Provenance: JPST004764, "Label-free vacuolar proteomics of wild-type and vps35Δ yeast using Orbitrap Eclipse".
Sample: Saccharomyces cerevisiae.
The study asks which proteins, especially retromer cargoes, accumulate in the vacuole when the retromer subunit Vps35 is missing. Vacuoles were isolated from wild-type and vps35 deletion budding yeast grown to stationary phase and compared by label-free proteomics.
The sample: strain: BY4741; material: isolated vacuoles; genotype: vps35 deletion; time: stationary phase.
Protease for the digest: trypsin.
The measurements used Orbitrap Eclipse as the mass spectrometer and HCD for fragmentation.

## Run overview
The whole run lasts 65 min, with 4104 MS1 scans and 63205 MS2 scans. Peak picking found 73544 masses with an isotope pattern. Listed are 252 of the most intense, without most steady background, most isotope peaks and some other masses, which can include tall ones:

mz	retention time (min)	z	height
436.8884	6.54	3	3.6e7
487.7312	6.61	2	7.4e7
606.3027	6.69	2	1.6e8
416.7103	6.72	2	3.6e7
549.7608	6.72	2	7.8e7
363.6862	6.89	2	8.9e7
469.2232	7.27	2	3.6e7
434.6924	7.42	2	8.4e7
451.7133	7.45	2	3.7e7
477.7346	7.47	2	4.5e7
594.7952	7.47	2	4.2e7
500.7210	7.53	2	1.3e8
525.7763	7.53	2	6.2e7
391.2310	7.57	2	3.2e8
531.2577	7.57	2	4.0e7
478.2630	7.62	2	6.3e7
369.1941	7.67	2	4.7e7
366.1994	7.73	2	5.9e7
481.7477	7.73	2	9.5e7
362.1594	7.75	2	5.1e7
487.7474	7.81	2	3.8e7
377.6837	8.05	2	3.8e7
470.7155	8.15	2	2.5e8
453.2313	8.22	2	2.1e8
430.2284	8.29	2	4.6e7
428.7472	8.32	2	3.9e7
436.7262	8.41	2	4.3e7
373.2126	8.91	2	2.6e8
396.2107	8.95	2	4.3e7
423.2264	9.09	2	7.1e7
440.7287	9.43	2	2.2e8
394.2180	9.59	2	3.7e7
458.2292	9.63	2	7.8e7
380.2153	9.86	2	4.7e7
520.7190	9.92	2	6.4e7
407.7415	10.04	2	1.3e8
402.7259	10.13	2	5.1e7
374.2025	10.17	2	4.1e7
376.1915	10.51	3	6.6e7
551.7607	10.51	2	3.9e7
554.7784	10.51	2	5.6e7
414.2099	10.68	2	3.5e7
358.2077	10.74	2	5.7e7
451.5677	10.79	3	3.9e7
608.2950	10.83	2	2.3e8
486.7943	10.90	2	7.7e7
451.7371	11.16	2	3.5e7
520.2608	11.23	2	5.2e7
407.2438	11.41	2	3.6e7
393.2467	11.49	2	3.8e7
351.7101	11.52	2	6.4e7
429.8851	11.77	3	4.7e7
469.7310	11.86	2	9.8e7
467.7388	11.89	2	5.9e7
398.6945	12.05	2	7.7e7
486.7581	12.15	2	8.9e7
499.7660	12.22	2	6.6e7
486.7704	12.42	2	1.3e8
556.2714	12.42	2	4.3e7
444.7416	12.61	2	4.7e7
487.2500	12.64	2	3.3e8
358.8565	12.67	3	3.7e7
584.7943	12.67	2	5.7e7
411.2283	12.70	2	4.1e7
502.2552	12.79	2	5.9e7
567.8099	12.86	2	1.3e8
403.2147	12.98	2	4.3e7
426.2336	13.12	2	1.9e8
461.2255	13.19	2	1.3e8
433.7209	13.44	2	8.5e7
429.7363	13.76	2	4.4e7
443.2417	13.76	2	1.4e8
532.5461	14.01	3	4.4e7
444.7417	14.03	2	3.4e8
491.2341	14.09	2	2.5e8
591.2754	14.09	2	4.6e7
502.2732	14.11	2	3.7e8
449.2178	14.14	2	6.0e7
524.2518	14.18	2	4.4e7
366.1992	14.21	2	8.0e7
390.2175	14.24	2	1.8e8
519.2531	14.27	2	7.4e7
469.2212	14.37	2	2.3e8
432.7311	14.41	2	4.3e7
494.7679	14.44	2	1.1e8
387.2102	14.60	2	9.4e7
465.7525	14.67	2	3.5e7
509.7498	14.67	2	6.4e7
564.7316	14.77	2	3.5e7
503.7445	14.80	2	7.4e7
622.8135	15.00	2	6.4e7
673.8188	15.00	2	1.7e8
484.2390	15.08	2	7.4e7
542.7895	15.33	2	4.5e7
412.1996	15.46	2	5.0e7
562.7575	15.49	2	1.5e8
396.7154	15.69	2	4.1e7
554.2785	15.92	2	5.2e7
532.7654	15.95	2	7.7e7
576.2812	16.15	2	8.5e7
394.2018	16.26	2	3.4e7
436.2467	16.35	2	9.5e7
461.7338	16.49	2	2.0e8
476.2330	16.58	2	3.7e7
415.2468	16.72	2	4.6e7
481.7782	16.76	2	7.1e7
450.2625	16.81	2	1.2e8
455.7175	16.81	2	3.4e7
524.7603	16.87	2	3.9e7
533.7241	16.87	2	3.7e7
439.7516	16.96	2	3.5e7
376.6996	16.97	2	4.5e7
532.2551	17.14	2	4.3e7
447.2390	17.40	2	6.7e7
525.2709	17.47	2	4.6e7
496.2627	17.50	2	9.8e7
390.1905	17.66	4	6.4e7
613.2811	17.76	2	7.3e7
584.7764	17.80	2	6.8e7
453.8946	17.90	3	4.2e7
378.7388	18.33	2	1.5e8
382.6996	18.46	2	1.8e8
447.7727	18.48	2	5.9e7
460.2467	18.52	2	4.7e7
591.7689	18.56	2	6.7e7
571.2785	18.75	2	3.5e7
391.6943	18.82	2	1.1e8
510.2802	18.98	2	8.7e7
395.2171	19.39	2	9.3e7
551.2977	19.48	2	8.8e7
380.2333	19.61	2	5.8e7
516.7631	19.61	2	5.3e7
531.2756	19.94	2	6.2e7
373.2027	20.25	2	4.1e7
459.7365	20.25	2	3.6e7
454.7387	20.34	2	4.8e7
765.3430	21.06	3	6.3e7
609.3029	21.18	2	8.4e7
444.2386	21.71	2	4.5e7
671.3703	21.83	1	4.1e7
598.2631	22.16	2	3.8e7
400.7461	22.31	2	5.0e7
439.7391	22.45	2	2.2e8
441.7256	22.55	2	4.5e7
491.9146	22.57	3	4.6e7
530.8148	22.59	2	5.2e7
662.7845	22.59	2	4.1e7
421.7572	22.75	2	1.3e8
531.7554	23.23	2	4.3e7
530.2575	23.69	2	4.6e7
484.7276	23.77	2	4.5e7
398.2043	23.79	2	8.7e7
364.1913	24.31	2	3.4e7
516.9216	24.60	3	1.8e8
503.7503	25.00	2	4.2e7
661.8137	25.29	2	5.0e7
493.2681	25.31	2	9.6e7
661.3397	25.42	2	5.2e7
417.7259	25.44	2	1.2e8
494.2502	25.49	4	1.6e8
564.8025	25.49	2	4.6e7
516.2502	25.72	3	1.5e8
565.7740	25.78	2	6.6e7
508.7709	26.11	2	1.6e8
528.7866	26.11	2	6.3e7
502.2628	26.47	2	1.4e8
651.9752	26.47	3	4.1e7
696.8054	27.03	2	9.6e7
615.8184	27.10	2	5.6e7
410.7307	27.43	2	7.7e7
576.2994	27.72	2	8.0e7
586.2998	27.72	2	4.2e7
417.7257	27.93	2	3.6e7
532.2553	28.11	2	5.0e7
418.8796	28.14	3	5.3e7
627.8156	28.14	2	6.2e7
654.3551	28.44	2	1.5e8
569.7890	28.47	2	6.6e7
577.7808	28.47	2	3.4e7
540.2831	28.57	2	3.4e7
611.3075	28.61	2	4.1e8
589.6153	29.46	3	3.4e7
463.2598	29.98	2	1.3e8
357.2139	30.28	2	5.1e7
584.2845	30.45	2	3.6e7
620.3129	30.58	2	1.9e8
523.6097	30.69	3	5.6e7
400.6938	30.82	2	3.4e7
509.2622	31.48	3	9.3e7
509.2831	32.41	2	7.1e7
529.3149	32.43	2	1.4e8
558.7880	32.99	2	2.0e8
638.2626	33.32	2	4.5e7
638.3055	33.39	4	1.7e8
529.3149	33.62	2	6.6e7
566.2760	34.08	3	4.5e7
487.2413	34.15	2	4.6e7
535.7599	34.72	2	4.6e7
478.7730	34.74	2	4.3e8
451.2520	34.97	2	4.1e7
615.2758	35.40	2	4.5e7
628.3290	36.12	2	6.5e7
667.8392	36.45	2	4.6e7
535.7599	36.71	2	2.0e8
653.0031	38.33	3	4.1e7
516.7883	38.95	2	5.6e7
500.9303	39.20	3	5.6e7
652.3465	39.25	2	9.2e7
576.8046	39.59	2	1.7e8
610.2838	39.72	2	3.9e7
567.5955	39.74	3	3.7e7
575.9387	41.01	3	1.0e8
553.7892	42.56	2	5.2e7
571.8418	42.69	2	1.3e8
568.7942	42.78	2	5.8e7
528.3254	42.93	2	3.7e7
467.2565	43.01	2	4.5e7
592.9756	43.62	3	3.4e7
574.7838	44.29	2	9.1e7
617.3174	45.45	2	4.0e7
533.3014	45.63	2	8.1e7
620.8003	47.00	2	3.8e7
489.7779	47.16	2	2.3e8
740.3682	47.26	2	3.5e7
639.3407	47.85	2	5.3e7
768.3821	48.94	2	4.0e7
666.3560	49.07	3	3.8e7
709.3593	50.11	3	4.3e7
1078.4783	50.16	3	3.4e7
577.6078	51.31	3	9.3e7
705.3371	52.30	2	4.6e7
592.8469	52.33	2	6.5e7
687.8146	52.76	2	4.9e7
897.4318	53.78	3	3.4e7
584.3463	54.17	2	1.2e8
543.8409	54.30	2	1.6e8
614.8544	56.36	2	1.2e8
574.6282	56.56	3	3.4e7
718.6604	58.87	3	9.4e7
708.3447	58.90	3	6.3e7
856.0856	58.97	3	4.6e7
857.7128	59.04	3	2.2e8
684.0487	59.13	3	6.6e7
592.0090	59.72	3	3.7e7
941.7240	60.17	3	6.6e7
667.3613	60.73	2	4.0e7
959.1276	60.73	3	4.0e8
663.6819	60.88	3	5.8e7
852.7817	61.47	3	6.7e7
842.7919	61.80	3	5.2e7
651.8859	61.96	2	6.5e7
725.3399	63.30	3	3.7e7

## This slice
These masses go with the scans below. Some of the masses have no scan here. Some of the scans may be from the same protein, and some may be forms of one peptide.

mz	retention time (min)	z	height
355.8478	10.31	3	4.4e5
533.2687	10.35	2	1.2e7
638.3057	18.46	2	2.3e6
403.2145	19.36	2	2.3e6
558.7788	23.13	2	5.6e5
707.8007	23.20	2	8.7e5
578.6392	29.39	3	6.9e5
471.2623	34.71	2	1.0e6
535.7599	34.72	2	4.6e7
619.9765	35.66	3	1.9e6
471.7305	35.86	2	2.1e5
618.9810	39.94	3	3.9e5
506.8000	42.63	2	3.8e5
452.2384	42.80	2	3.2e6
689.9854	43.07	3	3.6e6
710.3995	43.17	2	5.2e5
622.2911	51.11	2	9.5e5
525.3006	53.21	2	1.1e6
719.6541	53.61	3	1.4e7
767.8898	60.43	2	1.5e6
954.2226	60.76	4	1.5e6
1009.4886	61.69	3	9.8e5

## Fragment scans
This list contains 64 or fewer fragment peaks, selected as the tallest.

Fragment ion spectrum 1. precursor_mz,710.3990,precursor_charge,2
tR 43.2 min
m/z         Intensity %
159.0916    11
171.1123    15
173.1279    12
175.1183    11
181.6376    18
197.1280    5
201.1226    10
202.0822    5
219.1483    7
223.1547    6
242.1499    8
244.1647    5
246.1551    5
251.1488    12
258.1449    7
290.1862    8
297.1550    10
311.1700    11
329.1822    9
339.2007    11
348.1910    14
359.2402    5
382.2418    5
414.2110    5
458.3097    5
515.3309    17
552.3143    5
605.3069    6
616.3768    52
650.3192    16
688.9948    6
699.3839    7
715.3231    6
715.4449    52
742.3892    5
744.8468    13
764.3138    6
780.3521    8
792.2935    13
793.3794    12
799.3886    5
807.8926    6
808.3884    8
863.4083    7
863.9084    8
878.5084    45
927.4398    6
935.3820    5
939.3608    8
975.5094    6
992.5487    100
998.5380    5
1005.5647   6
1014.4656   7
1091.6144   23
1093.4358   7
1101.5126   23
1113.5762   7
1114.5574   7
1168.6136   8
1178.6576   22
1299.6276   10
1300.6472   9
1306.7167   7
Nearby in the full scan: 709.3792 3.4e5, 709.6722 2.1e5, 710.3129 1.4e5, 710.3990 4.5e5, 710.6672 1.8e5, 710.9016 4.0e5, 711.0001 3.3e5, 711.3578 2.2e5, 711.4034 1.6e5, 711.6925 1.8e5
Matched peaks: 175.12 is y1, 246.16 is y2, 359.24 is y3, 458.31 is y4, 515.33 is y5, 616.38 is y6, 715.44 is y7, 878.51 is y8, 992.55 is y9, 1091.61 is y10, 1178.66 is y11, 1306.72 is y13, 171.11 is b2, 242.15 is b3, 329.18 is b4, 311.17 is b4-H2O, 173.13 is int. VT-CO, 201.12 is int. VT, 258.14 is int. ASV
Top candidate: IGASVNYVTGVIAR
Confidence in the match: confident
From: V-type proton ATPase subunit a, vacuolar isoform (VPH1, P32563)

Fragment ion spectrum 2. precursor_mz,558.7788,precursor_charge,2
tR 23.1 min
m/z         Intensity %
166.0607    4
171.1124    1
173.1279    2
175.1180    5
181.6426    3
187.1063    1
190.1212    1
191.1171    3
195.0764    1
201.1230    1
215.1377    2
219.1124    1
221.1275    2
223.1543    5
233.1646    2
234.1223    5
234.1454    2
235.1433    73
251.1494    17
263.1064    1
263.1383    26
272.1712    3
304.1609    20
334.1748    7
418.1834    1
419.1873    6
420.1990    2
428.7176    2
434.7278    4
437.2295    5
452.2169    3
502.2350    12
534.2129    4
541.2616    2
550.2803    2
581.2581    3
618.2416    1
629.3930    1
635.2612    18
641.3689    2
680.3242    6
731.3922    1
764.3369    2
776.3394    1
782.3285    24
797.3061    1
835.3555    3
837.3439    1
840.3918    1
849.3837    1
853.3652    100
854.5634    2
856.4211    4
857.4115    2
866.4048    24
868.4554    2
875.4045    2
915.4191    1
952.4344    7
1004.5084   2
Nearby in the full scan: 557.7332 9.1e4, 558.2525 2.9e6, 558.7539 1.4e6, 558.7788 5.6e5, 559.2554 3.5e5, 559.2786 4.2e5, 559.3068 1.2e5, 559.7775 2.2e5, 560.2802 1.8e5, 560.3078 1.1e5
Matched peaks: 234.15 is y2, 452.22 is y4, 581.26 is y5, 680.32 is y6, 866.40 is y7, 502.24 is y8++, 251.15 is b2, 437.23 is b3, 849.38 is y7-NH3, 952.43 is b8-H2O, 223.15 is a2
Top candidate: LHWVESMSK
Confidence in the match: leaning
Competing matches: LHWVEAM[+15.9949]SK (doubtful)
More than one peptide fits the precursor and some of the fragments.
From: V-type proton ATPase subunit a, vacuolar isoform (VPH1, P32563), if the peptide is right

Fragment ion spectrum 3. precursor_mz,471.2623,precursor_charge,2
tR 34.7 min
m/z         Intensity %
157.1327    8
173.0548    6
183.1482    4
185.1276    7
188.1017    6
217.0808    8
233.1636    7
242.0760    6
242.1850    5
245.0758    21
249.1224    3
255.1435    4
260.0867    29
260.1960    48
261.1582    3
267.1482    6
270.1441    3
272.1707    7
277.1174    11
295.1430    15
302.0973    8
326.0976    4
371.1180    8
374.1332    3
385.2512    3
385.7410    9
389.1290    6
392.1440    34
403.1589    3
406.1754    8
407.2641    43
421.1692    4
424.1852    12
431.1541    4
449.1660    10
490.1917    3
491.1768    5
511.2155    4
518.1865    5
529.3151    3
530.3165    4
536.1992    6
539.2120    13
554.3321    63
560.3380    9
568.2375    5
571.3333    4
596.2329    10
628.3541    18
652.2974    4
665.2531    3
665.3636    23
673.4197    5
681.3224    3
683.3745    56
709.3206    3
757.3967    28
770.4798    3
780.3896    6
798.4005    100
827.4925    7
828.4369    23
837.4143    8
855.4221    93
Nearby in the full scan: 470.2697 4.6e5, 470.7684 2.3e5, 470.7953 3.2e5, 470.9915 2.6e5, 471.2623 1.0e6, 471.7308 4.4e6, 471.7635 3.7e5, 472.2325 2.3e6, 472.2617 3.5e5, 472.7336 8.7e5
Matched peaks: 272.17 is y2, 385.25 is y3, 571.33 is y4, 628.35 is y5, 757.40 is y6, 828.44 is y7, 185.13 is b2, 255.14 is y2-NH3, 157.13 is a2
Top candidate: IAEGWIPR
Confidence in the match: fairly confident
From: V-type proton ATPase subunit a, vacuolar isoform (VPH1, P32563)

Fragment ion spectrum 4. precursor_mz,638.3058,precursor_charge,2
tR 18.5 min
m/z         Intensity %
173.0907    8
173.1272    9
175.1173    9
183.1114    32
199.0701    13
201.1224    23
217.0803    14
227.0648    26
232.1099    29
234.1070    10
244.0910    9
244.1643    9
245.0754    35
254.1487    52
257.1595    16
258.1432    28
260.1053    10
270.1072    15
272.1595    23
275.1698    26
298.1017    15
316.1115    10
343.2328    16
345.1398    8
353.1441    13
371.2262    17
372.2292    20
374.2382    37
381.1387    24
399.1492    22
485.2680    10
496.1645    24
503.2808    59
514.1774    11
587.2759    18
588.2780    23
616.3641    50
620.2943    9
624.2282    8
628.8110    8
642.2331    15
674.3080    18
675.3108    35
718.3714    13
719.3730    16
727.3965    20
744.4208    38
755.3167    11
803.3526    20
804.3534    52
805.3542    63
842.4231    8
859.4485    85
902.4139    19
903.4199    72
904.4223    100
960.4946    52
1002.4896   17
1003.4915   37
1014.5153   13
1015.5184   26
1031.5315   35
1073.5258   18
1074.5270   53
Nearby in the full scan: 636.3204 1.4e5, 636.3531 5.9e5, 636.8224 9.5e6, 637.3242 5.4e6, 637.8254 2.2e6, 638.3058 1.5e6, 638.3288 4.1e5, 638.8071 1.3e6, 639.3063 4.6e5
Matched peaks: 275.17 is y2, 374.24 is y3, 503.28 is y4, 616.36 is y5, 744.42 is y6, 859.45 is y7, 960.49 is y8, 1031.53 is y9, 245.08 is b2, 316.11 is b3, 257.16 is y2-H2O, 258.14 is y2-NH3, 485.27 is y4-H2O, 727.40 is y6-NH3, 842.42 is y7-NH3, 227.06 is b2-H2O, 298.10 is b3-H2O, 399.15 is b4-H2O, 514.18 is b5-H2O, 642.23 is b6-H2O, 755.32 is b7-H2O, 217.08 is a2, 345.14 is int. TDQ
Top candidate: EDATDQIEVQK
Confidence in the match: confident
From: V-type proton ATPase subunit a, vacuolar isoform (VPH1, P32563)

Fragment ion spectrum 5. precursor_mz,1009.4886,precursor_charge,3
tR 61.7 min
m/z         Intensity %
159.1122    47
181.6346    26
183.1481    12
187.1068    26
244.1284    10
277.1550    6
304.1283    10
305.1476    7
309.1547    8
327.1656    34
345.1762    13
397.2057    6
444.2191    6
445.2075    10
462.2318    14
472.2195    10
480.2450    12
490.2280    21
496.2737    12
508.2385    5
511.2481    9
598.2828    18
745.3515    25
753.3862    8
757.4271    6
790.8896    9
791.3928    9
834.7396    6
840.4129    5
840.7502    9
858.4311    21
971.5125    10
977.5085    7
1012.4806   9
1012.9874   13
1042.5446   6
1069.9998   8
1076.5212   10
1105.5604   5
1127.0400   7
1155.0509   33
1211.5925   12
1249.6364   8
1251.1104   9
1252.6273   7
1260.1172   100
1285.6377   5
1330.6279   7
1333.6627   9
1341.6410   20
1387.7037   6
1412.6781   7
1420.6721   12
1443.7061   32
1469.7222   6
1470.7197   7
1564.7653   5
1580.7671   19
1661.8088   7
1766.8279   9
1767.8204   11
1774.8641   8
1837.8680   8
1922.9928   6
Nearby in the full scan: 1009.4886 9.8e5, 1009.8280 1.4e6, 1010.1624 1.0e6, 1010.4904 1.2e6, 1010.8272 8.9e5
Matched peaks: 397.21 is y3, 511.25 is y4, 598.28 is y5, 745.35 is y6, 858.43 is y7, 971.51 is y8, 1042.54 is y9, 1285.64 is y11, 1443.71 is y13, 1580.77 is y14, 790.89 is y14++, 1766.83 is y15, 1837.87 is y16, 1012.48 is y17++, 1070.00 is y18++, 1155.05 is y20++, 1211.59 is y21++, 1260.12 is y22++, 1341.64 is y23++, 1420.67 is y25++, 187.11 is b2, 244.13 is b3, 345.18 is b4, 508.24 is b5, 840.41 is y7-H2O, 1251.11 is y22-H2O++, 327.17 is b4-H2O, 490.23 is b5-H2O, 1076.52 is b20-NH3++, 159.11 is a2, 480.25 is a5, 462.23 is int. LFSN, 472.22 is int. GLDW, 496.27 is int. PIGLD, 791.39 is y14++ M+1, 1012.99 is y17++ M+1, 1767.82 is y15 M+1
Top candidate: SVGTYPIGLDWAWHGTENALLFSNSYK
Confidence in the match: confident
From: V-type proton ATPase subunit a, vacuolar isoform (VPH1, P32563)

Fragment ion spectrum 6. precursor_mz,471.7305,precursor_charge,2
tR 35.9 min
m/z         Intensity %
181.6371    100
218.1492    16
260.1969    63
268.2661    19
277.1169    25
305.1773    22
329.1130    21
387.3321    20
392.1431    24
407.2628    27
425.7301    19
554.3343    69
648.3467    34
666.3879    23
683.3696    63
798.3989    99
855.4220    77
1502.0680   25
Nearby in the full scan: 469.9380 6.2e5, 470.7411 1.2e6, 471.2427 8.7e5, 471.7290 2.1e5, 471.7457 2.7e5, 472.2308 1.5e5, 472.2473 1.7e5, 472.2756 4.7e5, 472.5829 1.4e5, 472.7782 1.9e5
Matched peaks: 260.20 is y2, 407.26 is y3, 554.33 is y4, 683.37 is y5, 798.40 is y6, 855.42 is y7, 277.12 is int. EF, 392.14 is int. DEF
Top candidate: SGDEFFLK
Confidence in the match: confident
From: V-type proton ATPase subunit a, vacuolar isoform (VPH1, P32563)

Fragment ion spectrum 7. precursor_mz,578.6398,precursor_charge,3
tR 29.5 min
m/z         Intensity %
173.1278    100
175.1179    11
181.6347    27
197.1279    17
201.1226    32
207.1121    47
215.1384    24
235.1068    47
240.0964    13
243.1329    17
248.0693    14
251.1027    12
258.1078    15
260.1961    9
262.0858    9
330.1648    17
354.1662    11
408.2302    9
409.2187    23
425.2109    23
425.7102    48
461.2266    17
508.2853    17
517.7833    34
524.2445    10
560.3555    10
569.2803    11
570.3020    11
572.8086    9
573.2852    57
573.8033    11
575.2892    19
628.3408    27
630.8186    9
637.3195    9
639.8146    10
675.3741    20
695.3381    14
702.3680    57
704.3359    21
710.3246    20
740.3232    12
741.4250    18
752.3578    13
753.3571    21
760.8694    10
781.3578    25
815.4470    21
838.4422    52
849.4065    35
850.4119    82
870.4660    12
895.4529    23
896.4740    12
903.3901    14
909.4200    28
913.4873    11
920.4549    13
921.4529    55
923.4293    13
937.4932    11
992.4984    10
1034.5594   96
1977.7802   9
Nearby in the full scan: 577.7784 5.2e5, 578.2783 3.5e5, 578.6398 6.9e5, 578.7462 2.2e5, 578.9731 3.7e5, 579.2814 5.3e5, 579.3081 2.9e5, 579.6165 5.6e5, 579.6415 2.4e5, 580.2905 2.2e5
Matched peaks: 175.12 is y1, 560.36 is y4, 675.37 is y5, 838.44 is y6, 937.49 is y7, 1034.56 is y8, 517.78 is y8++, 201.12 is b2, 330.16 is b3, 896.47 is b8, 572.81 is y9-H2O++, 637.32 is y10-H2O++, 173.13 is a2
Top candidate: TVEIEQPVYDVK[+57.0215]TR
Confidence in the match: leaning
From: V-type proton ATPase subunit a, vacuolar isoform (VPH1, P32563), if the peptide is right

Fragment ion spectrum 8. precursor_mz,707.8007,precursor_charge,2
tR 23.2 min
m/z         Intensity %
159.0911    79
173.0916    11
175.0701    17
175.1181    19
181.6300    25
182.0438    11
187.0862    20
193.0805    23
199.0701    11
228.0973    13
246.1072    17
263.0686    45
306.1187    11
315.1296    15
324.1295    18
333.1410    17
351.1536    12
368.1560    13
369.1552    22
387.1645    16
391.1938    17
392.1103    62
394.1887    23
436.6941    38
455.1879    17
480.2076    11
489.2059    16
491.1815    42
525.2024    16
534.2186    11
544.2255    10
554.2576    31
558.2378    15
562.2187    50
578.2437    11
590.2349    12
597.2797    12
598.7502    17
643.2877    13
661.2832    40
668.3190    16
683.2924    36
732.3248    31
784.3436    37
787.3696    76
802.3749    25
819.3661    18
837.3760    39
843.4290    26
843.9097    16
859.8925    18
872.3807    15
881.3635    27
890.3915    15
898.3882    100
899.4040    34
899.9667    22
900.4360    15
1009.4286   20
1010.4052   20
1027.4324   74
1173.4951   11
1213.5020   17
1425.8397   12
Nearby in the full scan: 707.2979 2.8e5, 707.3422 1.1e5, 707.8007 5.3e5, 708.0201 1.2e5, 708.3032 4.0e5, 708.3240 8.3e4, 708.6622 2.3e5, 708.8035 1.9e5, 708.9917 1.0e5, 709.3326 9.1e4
Matched peaks: 193.08 is y2, 351.15 is y4, 683.29 is y8, 263.07 is b2, 392.11 is b3, 491.18 is b4, 562.22 is b5, 661.28 is b6, 732.32 is b7, 819.37 is b8, 890.39 is b9, 175.07 is y2-H2O, 246.11 is y3-H2O, 333.14 is y4-H2O, 578.24 is y7-H2O, 199.07 is b2-CH4SO, 643.29 is b6-H2O, 872.38 is b9-H2O
Top candidate: DM[+15.9949]EVAVASASSSASS
Confidence in the match: confident
From: V-type proton ATPase subunit a, vacuolar isoform (VPH1, P32563)

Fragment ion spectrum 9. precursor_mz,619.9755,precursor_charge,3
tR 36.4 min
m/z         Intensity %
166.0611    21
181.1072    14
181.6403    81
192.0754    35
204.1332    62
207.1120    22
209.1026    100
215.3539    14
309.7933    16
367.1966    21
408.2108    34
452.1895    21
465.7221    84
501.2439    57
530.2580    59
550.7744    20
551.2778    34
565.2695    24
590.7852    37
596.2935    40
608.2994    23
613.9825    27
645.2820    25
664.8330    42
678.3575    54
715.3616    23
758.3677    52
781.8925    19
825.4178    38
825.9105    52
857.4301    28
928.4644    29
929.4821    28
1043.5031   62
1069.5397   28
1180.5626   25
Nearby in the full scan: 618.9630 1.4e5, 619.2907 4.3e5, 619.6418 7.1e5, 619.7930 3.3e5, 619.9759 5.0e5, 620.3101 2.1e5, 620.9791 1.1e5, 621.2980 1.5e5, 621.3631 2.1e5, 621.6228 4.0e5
Matched peaks: 204.13 is y2, 367.20 is y3, 530.26 is y4, 645.28 is y5, 758.37 is y6, 857.43 is y7, 928.46 is y8, 1043.50 is y9, 1180.56 is y10, 590.79 is y10++, 825.42 is y14++, 596.29 is y15+++, 209.10 is b2, 452.19 is b4, 565.27 is b5, 678.36 is b6, 408.21 is b7++, 465.72 is b8++, 501.24 is b9++, 550.77 is b10++, 664.83 is b12++, 181.11 is a2
Top candidate: AHNELIHDAVLDYYGK
Confidence in the match: confident
From: Protein transport protein SEC13 (SEC13, Q04491)

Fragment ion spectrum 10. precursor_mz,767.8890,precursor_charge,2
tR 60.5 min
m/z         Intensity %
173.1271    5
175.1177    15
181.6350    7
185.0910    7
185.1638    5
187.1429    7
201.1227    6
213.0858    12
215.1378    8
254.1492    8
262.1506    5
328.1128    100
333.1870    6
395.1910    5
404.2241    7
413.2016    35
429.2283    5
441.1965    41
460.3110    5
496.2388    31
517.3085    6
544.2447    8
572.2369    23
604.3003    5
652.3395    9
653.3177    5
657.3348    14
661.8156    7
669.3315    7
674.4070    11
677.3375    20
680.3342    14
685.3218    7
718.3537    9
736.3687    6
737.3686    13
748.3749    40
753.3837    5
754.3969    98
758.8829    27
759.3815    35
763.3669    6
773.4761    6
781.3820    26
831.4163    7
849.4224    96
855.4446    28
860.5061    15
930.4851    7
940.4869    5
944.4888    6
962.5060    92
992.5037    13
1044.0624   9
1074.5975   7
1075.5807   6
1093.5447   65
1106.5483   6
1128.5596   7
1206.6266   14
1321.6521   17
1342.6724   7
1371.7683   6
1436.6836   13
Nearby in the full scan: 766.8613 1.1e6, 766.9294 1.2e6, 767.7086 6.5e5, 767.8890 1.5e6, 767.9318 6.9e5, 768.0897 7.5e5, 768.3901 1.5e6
Matched peaks: 175.12 is y1, 754.40 is y6, 855.44 is y7, 992.50 is y8, 1106.55 is y9, 604.30 is y10++, 661.82 is y11++, 718.35 is y12++, 429.23 is b4, 680.33 is b6, 781.38 is b7, 737.37 is y6-NH3, 763.37 is b7-H2O, 185.16 is a2, 652.34 is a6, 753.38 is a7, 758.88 is p-H2O++, 759.38 is p-NH3++
Top candidate: VLDTNHTPPTFHR
Confidence in the match: confident
From: V-type proton ATPase subunit a, vacuolar isoform (VPH1, P32563)

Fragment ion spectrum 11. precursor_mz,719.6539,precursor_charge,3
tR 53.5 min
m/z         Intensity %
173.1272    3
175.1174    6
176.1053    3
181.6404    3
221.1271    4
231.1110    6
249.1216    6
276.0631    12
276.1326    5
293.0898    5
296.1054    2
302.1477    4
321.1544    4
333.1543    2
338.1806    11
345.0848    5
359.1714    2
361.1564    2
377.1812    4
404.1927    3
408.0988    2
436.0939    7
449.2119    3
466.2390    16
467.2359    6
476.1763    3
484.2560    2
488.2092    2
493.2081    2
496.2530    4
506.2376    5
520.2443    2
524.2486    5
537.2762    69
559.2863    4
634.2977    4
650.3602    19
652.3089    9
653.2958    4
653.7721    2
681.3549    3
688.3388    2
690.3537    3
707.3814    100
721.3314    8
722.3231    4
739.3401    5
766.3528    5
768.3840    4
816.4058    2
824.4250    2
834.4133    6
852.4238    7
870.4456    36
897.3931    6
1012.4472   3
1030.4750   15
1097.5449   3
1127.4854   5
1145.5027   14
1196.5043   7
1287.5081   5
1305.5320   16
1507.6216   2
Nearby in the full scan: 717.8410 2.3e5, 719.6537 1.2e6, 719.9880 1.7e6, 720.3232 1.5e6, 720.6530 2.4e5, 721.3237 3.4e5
Matched peaks: 175.12 is y1, 338.18 is y2, 466.24 is y3, 537.28 is y4, 650.36 is y5, 707.38 is y6, 870.45 is y7, 1030.48 is y8, 1145.50 is y9, 1305.53 is y10, 249.12 is b2, 377.18 is b4, 524.25 is b5, 652.31 is b6, 739.34 is b7, 852.42 is b8, 1012.45 is b9, 1127.49 is b10, 1287.51 is b11, 321.15 is y2-NH3, 449.21 is y3-NH3, 690.35 is y6-NH3, 231.11 is b2-H2O, 302.15 is b3-H2O, 359.17 is b4-H2O, 506.24 is b5-H2O, 634.30 is b6-H2O, 721.33 is b7-H2O, 834.41 is b8-H2O, 221.13 is a2, 496.25 is a5, 824.43 is a8, 276.06 is int. C[+57.0215]D, 276.13 is int. FQ, 333.15 is int. GFQ, 404.19 is int. AGFQ, 436.09 is int. C[+57.0215]DC[+57.0215], 476.18 is int. SIC[+57.0215]D
Top candidate: FTAGFQSIC[+57.0215]DC[+57.0215]YGIAQYR
Confidence in the match: confident
From: V-type proton ATPase subunit a, vacuolar isoform (VPH1, P32563)

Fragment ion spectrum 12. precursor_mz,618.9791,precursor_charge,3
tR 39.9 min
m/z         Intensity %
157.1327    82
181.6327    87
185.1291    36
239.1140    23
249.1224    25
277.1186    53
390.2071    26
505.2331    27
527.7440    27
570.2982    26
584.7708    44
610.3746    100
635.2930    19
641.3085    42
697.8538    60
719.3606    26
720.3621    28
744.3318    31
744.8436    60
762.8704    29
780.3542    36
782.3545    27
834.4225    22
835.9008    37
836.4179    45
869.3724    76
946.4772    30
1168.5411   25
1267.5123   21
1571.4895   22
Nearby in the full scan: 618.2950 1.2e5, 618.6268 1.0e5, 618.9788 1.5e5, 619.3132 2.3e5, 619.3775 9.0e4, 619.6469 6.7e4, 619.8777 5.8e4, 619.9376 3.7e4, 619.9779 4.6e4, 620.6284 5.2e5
Matched peaks: 390.21 is y3, 505.23 is y4, 782.35 is y6, 869.37 is y7, 527.74 is y8++, 1168.54 is y9, 584.77 is y9++, 641.31 is y10++, 697.85 is y11++, 835.90 is y13++, 185.13 is b2, 157.13 is a2, 249.12 is int. FE-CO, 277.12 is int. FE
Top candidate: AIFEILNK[+57.0215]SNYDTNR
Confidence in the match: fairly confident
From: V-type proton ATPase subunit a, vacuolar isoform (VPH1, P32563)

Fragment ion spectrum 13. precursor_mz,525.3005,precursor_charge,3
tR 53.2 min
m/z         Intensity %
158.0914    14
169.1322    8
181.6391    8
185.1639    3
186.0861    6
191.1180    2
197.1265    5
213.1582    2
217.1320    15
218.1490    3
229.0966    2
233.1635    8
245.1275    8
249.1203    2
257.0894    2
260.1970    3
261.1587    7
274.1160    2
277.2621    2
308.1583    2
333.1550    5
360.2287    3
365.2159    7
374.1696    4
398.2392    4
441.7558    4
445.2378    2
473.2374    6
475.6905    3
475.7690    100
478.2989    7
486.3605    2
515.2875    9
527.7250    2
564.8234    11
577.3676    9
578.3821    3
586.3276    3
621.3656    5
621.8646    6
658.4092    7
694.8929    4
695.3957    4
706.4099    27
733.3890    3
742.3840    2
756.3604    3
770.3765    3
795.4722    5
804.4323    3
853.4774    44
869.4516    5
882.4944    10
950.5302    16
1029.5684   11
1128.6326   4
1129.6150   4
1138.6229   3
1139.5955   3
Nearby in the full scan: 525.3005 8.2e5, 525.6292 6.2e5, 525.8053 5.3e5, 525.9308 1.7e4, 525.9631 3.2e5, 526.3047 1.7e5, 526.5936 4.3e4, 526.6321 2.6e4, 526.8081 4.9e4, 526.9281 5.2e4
Matched peaks: 260.20 is y2, 486.36 is y4, 658.41 is y6, 795.47 is y7, 398.24 is y7++, 882.49 is y8, 441.76 is y8++, 1029.57 is y9, 515.29 is y9++, 1128.63 is y10, 564.82 is y10++, 621.37 is y11++, 694.89 is y12++, 186.09 is b2, 333.16 is b3, 158.09 is a2, 360.23 is int. FIV, 621.86 is y11++ M+1, 695.40 is y12++ M+1
Top candidate: NAFIVFSHGDLIIK
Confidence in the match: fairly confident
From: V-type proton ATPase subunit a, vacuolar isoform (VPH1, P32563)

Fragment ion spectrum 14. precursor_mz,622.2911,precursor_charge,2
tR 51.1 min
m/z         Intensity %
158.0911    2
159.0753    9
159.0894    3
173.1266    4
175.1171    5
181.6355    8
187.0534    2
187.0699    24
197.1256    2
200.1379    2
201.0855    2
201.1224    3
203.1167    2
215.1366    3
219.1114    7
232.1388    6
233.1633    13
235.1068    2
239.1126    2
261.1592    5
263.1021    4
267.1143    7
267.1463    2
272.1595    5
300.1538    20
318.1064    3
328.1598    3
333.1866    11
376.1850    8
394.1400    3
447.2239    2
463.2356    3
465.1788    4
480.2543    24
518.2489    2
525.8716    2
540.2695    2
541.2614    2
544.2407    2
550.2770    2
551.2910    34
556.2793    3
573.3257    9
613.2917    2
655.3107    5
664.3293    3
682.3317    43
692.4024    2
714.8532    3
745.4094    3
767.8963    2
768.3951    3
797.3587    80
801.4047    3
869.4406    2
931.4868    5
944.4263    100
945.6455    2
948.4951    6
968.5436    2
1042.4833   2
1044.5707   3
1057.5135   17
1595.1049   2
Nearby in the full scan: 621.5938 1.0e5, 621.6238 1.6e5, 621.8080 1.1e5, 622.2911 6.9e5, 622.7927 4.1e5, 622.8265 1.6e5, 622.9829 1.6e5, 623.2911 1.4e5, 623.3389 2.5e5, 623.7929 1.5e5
Matched peaks: 175.12 is y1, 232.14 is y2, 333.19 is y3, 480.25 is y4, 551.29 is y5, 682.33 is y6, 797.36 is y7, 944.43 is y8, 1057.51 is y9, 187.07 is b2, 300.15 is b3, 447.22 is b4, 158.09 is y1-NH3, 267.15 is y5-H2O++, 544.24 is b5-H2O, 159.08 is a2, 272.16 is a3, 219.11 is int. AF, 233.16 is int. IF-CO, 235.11 is int. FD-CO, 261.16 is int. IF, 263.10 is int. FD, 376.19 is int. IFD, 394.14 is int. FDM, 465.18 is int. FDMA
Top candidate: GEIFDMAFTGR
Confidence in the match: confident
From: V-type proton ATPase subunit a, vacuolar isoform (VPH1, P32563)

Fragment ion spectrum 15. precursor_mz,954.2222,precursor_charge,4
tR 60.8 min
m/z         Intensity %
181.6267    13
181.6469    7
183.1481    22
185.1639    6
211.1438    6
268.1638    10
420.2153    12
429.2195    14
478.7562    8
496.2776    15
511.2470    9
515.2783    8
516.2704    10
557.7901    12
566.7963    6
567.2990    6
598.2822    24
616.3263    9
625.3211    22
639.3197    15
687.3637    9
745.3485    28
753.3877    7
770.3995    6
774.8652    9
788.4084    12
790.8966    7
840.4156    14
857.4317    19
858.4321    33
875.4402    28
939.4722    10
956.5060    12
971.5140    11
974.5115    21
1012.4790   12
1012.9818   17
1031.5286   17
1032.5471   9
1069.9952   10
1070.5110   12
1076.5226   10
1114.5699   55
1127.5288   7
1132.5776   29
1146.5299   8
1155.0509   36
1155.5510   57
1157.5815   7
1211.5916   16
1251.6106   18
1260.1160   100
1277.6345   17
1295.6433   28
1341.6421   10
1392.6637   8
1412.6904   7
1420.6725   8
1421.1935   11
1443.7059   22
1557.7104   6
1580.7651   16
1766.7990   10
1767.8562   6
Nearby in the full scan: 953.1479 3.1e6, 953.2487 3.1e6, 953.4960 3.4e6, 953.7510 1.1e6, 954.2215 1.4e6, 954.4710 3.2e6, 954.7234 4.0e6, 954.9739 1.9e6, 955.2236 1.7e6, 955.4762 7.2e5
Relative to scan 5, this peptide measures about 787.42 Da heavier. The peaks in common include that scan's y14++, y17++, y18++, y20++, y21++, y22++, y23++ and y25++. Shifted by that mass: scan 5's b2 to 974.51 (b10 here), b3 to 1031.53 (b11 here), b4 to 1132.58 (b12 here), b5 to 1295.64 (b13 here).
Matched peaks: 511.25 is y4, 598.28 is y5, 745.35 is y6, 858.43 is y7, 971.51 is y8, 1443.71 is y13, 1580.77 is y14, 790.90 is y14++, 1012.48 is y17++, 1070.00 is y18++, 1155.05 is y20++, 1211.59 is y21++, 1260.12 is y22++, 840.42 is y22+++, 1341.64 is y23++, 1420.67 is y25++, 515.28 is b5, 616.33 is b6, 687.36 is b7, 788.41 is b8, 875.44 is b9, 974.51 is b10, 1031.53 is b11, 516.27 is b11++, 1132.58 is b12, 566.80 is b12++, 1295.64 is b13, 753.39 is b15++, 1146.53 is y20-NH3++, 1251.61 is y22-NH3++, 770.40 is b8-H2O, 857.43 is b9-H2O, 429.22 is b9-H2O++, 956.51 is b10-H2O, 478.76 is b10-H2O++, 1114.57 is b12-H2O, 557.79 is b12-H2O++, 1277.63 is b13-H2O, 639.32 is b13-H2O++, 183.15 is int. PI-CO, 211.14 is int. PI, 268.16 is int. PIG, 496.28 is int. PIGLD, 567.30 is b12++ M+1, 1012.98 is y17++ M+1, 1155.55 is y20++ M+1
Top candidate: KGESITATSVGTYPIGLDWAWHGTENALLFSNSYK
Confidence in the match: confident
From: V-type proton ATPase subunit a, vacuolar isoform (VPH1, P32563)

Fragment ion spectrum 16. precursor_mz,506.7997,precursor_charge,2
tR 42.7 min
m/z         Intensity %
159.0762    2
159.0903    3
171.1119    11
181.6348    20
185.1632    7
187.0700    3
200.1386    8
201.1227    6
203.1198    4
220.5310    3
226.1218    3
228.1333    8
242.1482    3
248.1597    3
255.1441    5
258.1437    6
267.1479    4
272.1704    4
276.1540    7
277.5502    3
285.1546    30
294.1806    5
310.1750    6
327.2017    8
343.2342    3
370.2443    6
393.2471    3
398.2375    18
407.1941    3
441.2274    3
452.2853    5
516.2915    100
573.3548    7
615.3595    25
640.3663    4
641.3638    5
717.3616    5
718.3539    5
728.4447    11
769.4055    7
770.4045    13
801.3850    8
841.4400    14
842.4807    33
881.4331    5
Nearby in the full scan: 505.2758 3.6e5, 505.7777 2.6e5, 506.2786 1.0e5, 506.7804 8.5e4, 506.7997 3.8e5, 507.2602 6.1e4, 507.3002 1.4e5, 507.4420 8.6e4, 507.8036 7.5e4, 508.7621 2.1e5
Matched peaks: 272.17 is y2, 516.29 is y4, 615.36 is y5, 728.44 is y6, 842.48 is y7, 171.11 is b2, 285.15 is b3, 398.24 is b4, 255.14 is y2-NH3, 370.24 is a4, 200.14 is int. NL-CO, 228.13 is int. NL, 327.20 is int. VNL
Top candidate: AVNLVPFPR
Confidence in the match: confident
From: Tubulin beta chain (TUB2, P02557)

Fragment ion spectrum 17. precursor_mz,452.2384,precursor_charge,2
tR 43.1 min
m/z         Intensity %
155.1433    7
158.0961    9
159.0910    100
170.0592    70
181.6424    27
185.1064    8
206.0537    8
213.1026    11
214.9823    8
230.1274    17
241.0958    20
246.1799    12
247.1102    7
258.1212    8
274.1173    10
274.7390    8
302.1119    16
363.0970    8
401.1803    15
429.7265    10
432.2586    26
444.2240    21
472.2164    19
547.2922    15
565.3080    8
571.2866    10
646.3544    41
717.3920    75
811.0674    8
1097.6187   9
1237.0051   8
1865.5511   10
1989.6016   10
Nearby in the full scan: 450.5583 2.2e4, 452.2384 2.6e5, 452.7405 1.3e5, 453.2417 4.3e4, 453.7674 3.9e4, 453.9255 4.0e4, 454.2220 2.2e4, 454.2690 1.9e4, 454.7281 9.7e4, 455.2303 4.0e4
Matched peaks: 246.18 is y2, 432.26 is y3, 547.29 is y4, 646.35 is y5, 717.39 is y6, 258.12 is b2, 472.22 is b4, 230.13 is a2, 444.22 is a4, 274.12 is int. DW-CO, 302.11 is int. DW, 401.18 is int. VDW, 159.09 is imm W
Top candidate: WAVDWVK
Confidence in the match: confident
From: V-type proton ATPase subunit a, vacuolar isoform (VPH1, P32563)

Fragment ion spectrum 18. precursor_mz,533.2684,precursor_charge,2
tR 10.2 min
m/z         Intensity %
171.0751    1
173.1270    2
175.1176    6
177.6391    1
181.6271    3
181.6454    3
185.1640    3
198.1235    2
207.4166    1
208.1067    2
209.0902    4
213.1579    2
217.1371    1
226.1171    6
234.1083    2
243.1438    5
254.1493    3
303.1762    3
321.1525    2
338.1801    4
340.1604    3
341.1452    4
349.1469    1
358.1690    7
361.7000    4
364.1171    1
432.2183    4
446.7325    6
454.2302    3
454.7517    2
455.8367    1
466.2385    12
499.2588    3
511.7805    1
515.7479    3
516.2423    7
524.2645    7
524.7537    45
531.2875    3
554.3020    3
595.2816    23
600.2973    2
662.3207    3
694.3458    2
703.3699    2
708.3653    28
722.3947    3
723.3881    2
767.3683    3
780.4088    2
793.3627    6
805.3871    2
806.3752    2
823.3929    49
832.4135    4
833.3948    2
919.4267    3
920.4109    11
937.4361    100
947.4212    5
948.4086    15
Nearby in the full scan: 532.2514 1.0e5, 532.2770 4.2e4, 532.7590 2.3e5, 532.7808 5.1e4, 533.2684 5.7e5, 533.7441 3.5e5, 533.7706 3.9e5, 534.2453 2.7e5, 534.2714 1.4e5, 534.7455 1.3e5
Matched peaks: 175.12 is y1, 338.18 is y2, 466.24 is y3, 595.28 is y4, 708.37 is y5, 823.39 is y6, 937.44 is y7, 243.14 is b2, 358.17 is b3, 600.30 is b5, 321.15 is y2-NH3, 805.39 is y6-H2O, 806.38 is y6-NH3, 919.43 is y7-H2O, 920.41 is y7-NH3, 226.12 is b2-NH3, 340.16 is b3-H2O, 341.15 is b3-NH3, 454.23 is b4-NH3, 524.26 is p-H2O++, 524.75 is p-NH3++
Top candidate: KNDLEQYR
Confidence in the match: confident
From: V-type proton ATPase subunit a, vacuolar isoform (VPH1, P32563)

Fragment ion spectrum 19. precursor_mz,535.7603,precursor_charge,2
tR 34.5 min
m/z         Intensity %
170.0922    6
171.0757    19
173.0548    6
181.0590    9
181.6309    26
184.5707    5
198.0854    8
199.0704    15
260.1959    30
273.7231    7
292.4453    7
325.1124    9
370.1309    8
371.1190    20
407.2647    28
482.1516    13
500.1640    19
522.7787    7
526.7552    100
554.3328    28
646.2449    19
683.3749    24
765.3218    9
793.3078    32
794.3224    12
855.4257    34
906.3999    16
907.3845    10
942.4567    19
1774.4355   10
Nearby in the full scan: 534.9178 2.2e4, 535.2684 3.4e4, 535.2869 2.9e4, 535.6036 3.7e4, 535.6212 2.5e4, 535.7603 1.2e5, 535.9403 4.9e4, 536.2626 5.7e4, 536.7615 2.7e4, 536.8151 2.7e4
Compared with scan 6, this peptide measures about 128.06 Da heavier. The peaks in common include scan 6's y2, y3, y4, y5 and y7.
Matched peaks: 260.20 is y2, 407.26 is y3, 554.33 is y4, 683.37 is y5, 855.43 is y7, 942.46 is y8, 198.09 is b2-H2O, 199.07 is b2-NH3, 370.13 is b4-H2O, 371.12 is b4-NH3, 500.16 is b5-NH3, 646.24 is b6-H2O, 793.31 is b7-H2O, 906.40 is b8-H2O, 907.38 is b8-NH3, 526.76 is p-H2O++, 173.05 is int. GD
Top candidate: QSGDEFFLK
Confidence in the match: confident
From: V-type proton ATPase subunit a, vacuolar isoform (VPH1, P32563)

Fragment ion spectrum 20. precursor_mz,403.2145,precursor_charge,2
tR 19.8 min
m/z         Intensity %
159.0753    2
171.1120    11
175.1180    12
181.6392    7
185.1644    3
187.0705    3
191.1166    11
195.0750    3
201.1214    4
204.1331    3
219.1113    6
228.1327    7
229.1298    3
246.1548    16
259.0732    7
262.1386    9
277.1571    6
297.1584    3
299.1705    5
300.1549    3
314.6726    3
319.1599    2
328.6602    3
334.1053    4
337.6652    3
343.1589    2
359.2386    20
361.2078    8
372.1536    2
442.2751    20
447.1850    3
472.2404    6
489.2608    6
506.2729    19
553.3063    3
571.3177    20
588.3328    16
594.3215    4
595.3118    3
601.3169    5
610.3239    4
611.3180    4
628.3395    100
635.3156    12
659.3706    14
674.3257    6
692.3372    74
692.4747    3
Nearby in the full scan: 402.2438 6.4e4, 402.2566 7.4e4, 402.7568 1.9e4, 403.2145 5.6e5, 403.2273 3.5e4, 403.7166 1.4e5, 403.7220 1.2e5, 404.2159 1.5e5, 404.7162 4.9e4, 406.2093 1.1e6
Matched peaks: 175.12 is y1, 246.15 is y2, 359.24 is y3, 506.27 is y4, 635.32 is y5, 692.34 is y6, 171.11 is b2, 300.15 is b3, 447.19 is b4, 229.13 is y2-NH3, 442.28 is y4-CH4SO, 571.32 is y5-CH4SO, 628.34 is y6-CH4SO, 674.33 is y6-H2O, 337.67 is y6-H2O++, 334.11 is int. GEM[+15.9949]
Top candidate: LGEM[+15.9949]IAR
Confidence in the match: confident
From: V-type proton ATPase subunit a, vacuolar isoform (VPH1, P32563)
Apparently also in the isolation window: FAVQVDK, 2+, precursor 403.72. Ions: 219.11 is b2, 262.14 is y2, 361.21 is y3, 489.26 is y4, 588.33 is y5, 659.37 is y6

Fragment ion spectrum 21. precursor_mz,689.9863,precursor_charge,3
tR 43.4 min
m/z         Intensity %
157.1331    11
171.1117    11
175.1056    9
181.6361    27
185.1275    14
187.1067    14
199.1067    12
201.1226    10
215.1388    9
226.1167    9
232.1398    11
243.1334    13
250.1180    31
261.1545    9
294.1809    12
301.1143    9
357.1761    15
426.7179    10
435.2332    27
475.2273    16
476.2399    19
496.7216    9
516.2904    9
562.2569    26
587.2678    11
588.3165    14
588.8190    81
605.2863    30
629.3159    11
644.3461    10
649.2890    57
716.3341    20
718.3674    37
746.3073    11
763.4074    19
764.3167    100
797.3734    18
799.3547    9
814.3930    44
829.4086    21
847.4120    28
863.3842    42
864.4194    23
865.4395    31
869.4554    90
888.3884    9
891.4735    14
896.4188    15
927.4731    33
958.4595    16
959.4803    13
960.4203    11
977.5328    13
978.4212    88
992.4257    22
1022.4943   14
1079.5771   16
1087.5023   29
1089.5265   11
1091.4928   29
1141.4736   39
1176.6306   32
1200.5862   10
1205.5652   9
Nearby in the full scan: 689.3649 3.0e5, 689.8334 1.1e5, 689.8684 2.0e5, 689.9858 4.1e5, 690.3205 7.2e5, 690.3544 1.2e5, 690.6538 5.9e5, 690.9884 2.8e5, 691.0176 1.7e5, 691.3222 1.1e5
Matched peaks: 232.14 is y2, 475.23 is y4, 562.26 is y5, 649.29 is y6, 764.32 is y7, 863.38 is y8, 1141.47 is y10, 185.13 is b2, 629.32 is b6, 814.39 is b8, 927.47 is b9, 1205.57 is b11, 746.31 is y7-H2O, 797.37 is b8-NH3, 157.13 is a2, 301.11 is int. DAN
Top candidate: IAESLDANLYDVDSSNEGR
Confidence in the match: confident
From: V-type proton ATPase subunit a, vacuolar isoform (VPH1, P32563)

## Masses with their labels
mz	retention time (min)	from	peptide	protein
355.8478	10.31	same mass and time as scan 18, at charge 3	KNDLEQYR	VPH1
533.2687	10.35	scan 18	KNDLEQYR	VPH1
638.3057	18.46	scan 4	EDATDQIEVQK	VPH1
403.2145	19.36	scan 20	LGEM[+15.9949]IAR	VPH1
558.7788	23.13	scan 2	LHWVESMSK (uncertain)	VPH1, if the peptide is right
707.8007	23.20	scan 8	DM[+15.9949]EVAVASASSSASS	VPH1
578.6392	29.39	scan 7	TVEIEQPVYDVK[+57.0215]TR (uncertain)	VPH1, if the peptide is right
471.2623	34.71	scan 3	IAEGWIPR	VPH1
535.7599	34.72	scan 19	QSGDEFFLK	VPH1
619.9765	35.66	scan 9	AHNELIHDAVLDYYGK	SEC13
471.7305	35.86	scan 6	SGDEFFLK	VPH1
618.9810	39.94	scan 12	AIFEILNK[+57.0215]SNYDTNR	VPH1
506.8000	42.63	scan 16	AVNLVPFPR	TUB2
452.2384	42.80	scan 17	WAVDWVK	VPH1
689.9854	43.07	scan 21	IAESLDANLYDVDSSNEGR	VPH1
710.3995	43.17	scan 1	IGASVNYVTGVIAR	VPH1
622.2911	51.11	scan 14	GEIFDMAFTGR	VPH1
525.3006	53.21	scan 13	NAFIVFSHGDLIIK	VPH1
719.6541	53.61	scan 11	FTAGFQSIC[+57.0215]DC[+57.0215]YGIAQYR	VPH1
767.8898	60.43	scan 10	VLDTNHTPPTFHR	VPH1
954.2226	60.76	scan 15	KGESITATSVGTYPIGLDWAWHGTENALLFSNSYK	VPH1
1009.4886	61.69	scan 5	SVGTYPIGLDWAWHGTENALLFSNSYK	VPH1

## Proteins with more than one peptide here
- Scans 1, 3, 4, 5, 6, 8, 10, 11, 12, 13, 14, 15, 17, 18, 19, 20 and 21: 17 peptides of V-type proton ATPase subunit a, vacuolar isoform (VPH1, P32563). These scans cover residues 125-142, 146-154, 180-193, 234-247, 252-270, 318-332, 336-343, 353-359, 370-382, 386-403, 452-462, 502-536, 594-600 and 826-840 of its 840 residues. Scans 2 and 7 may belong here too.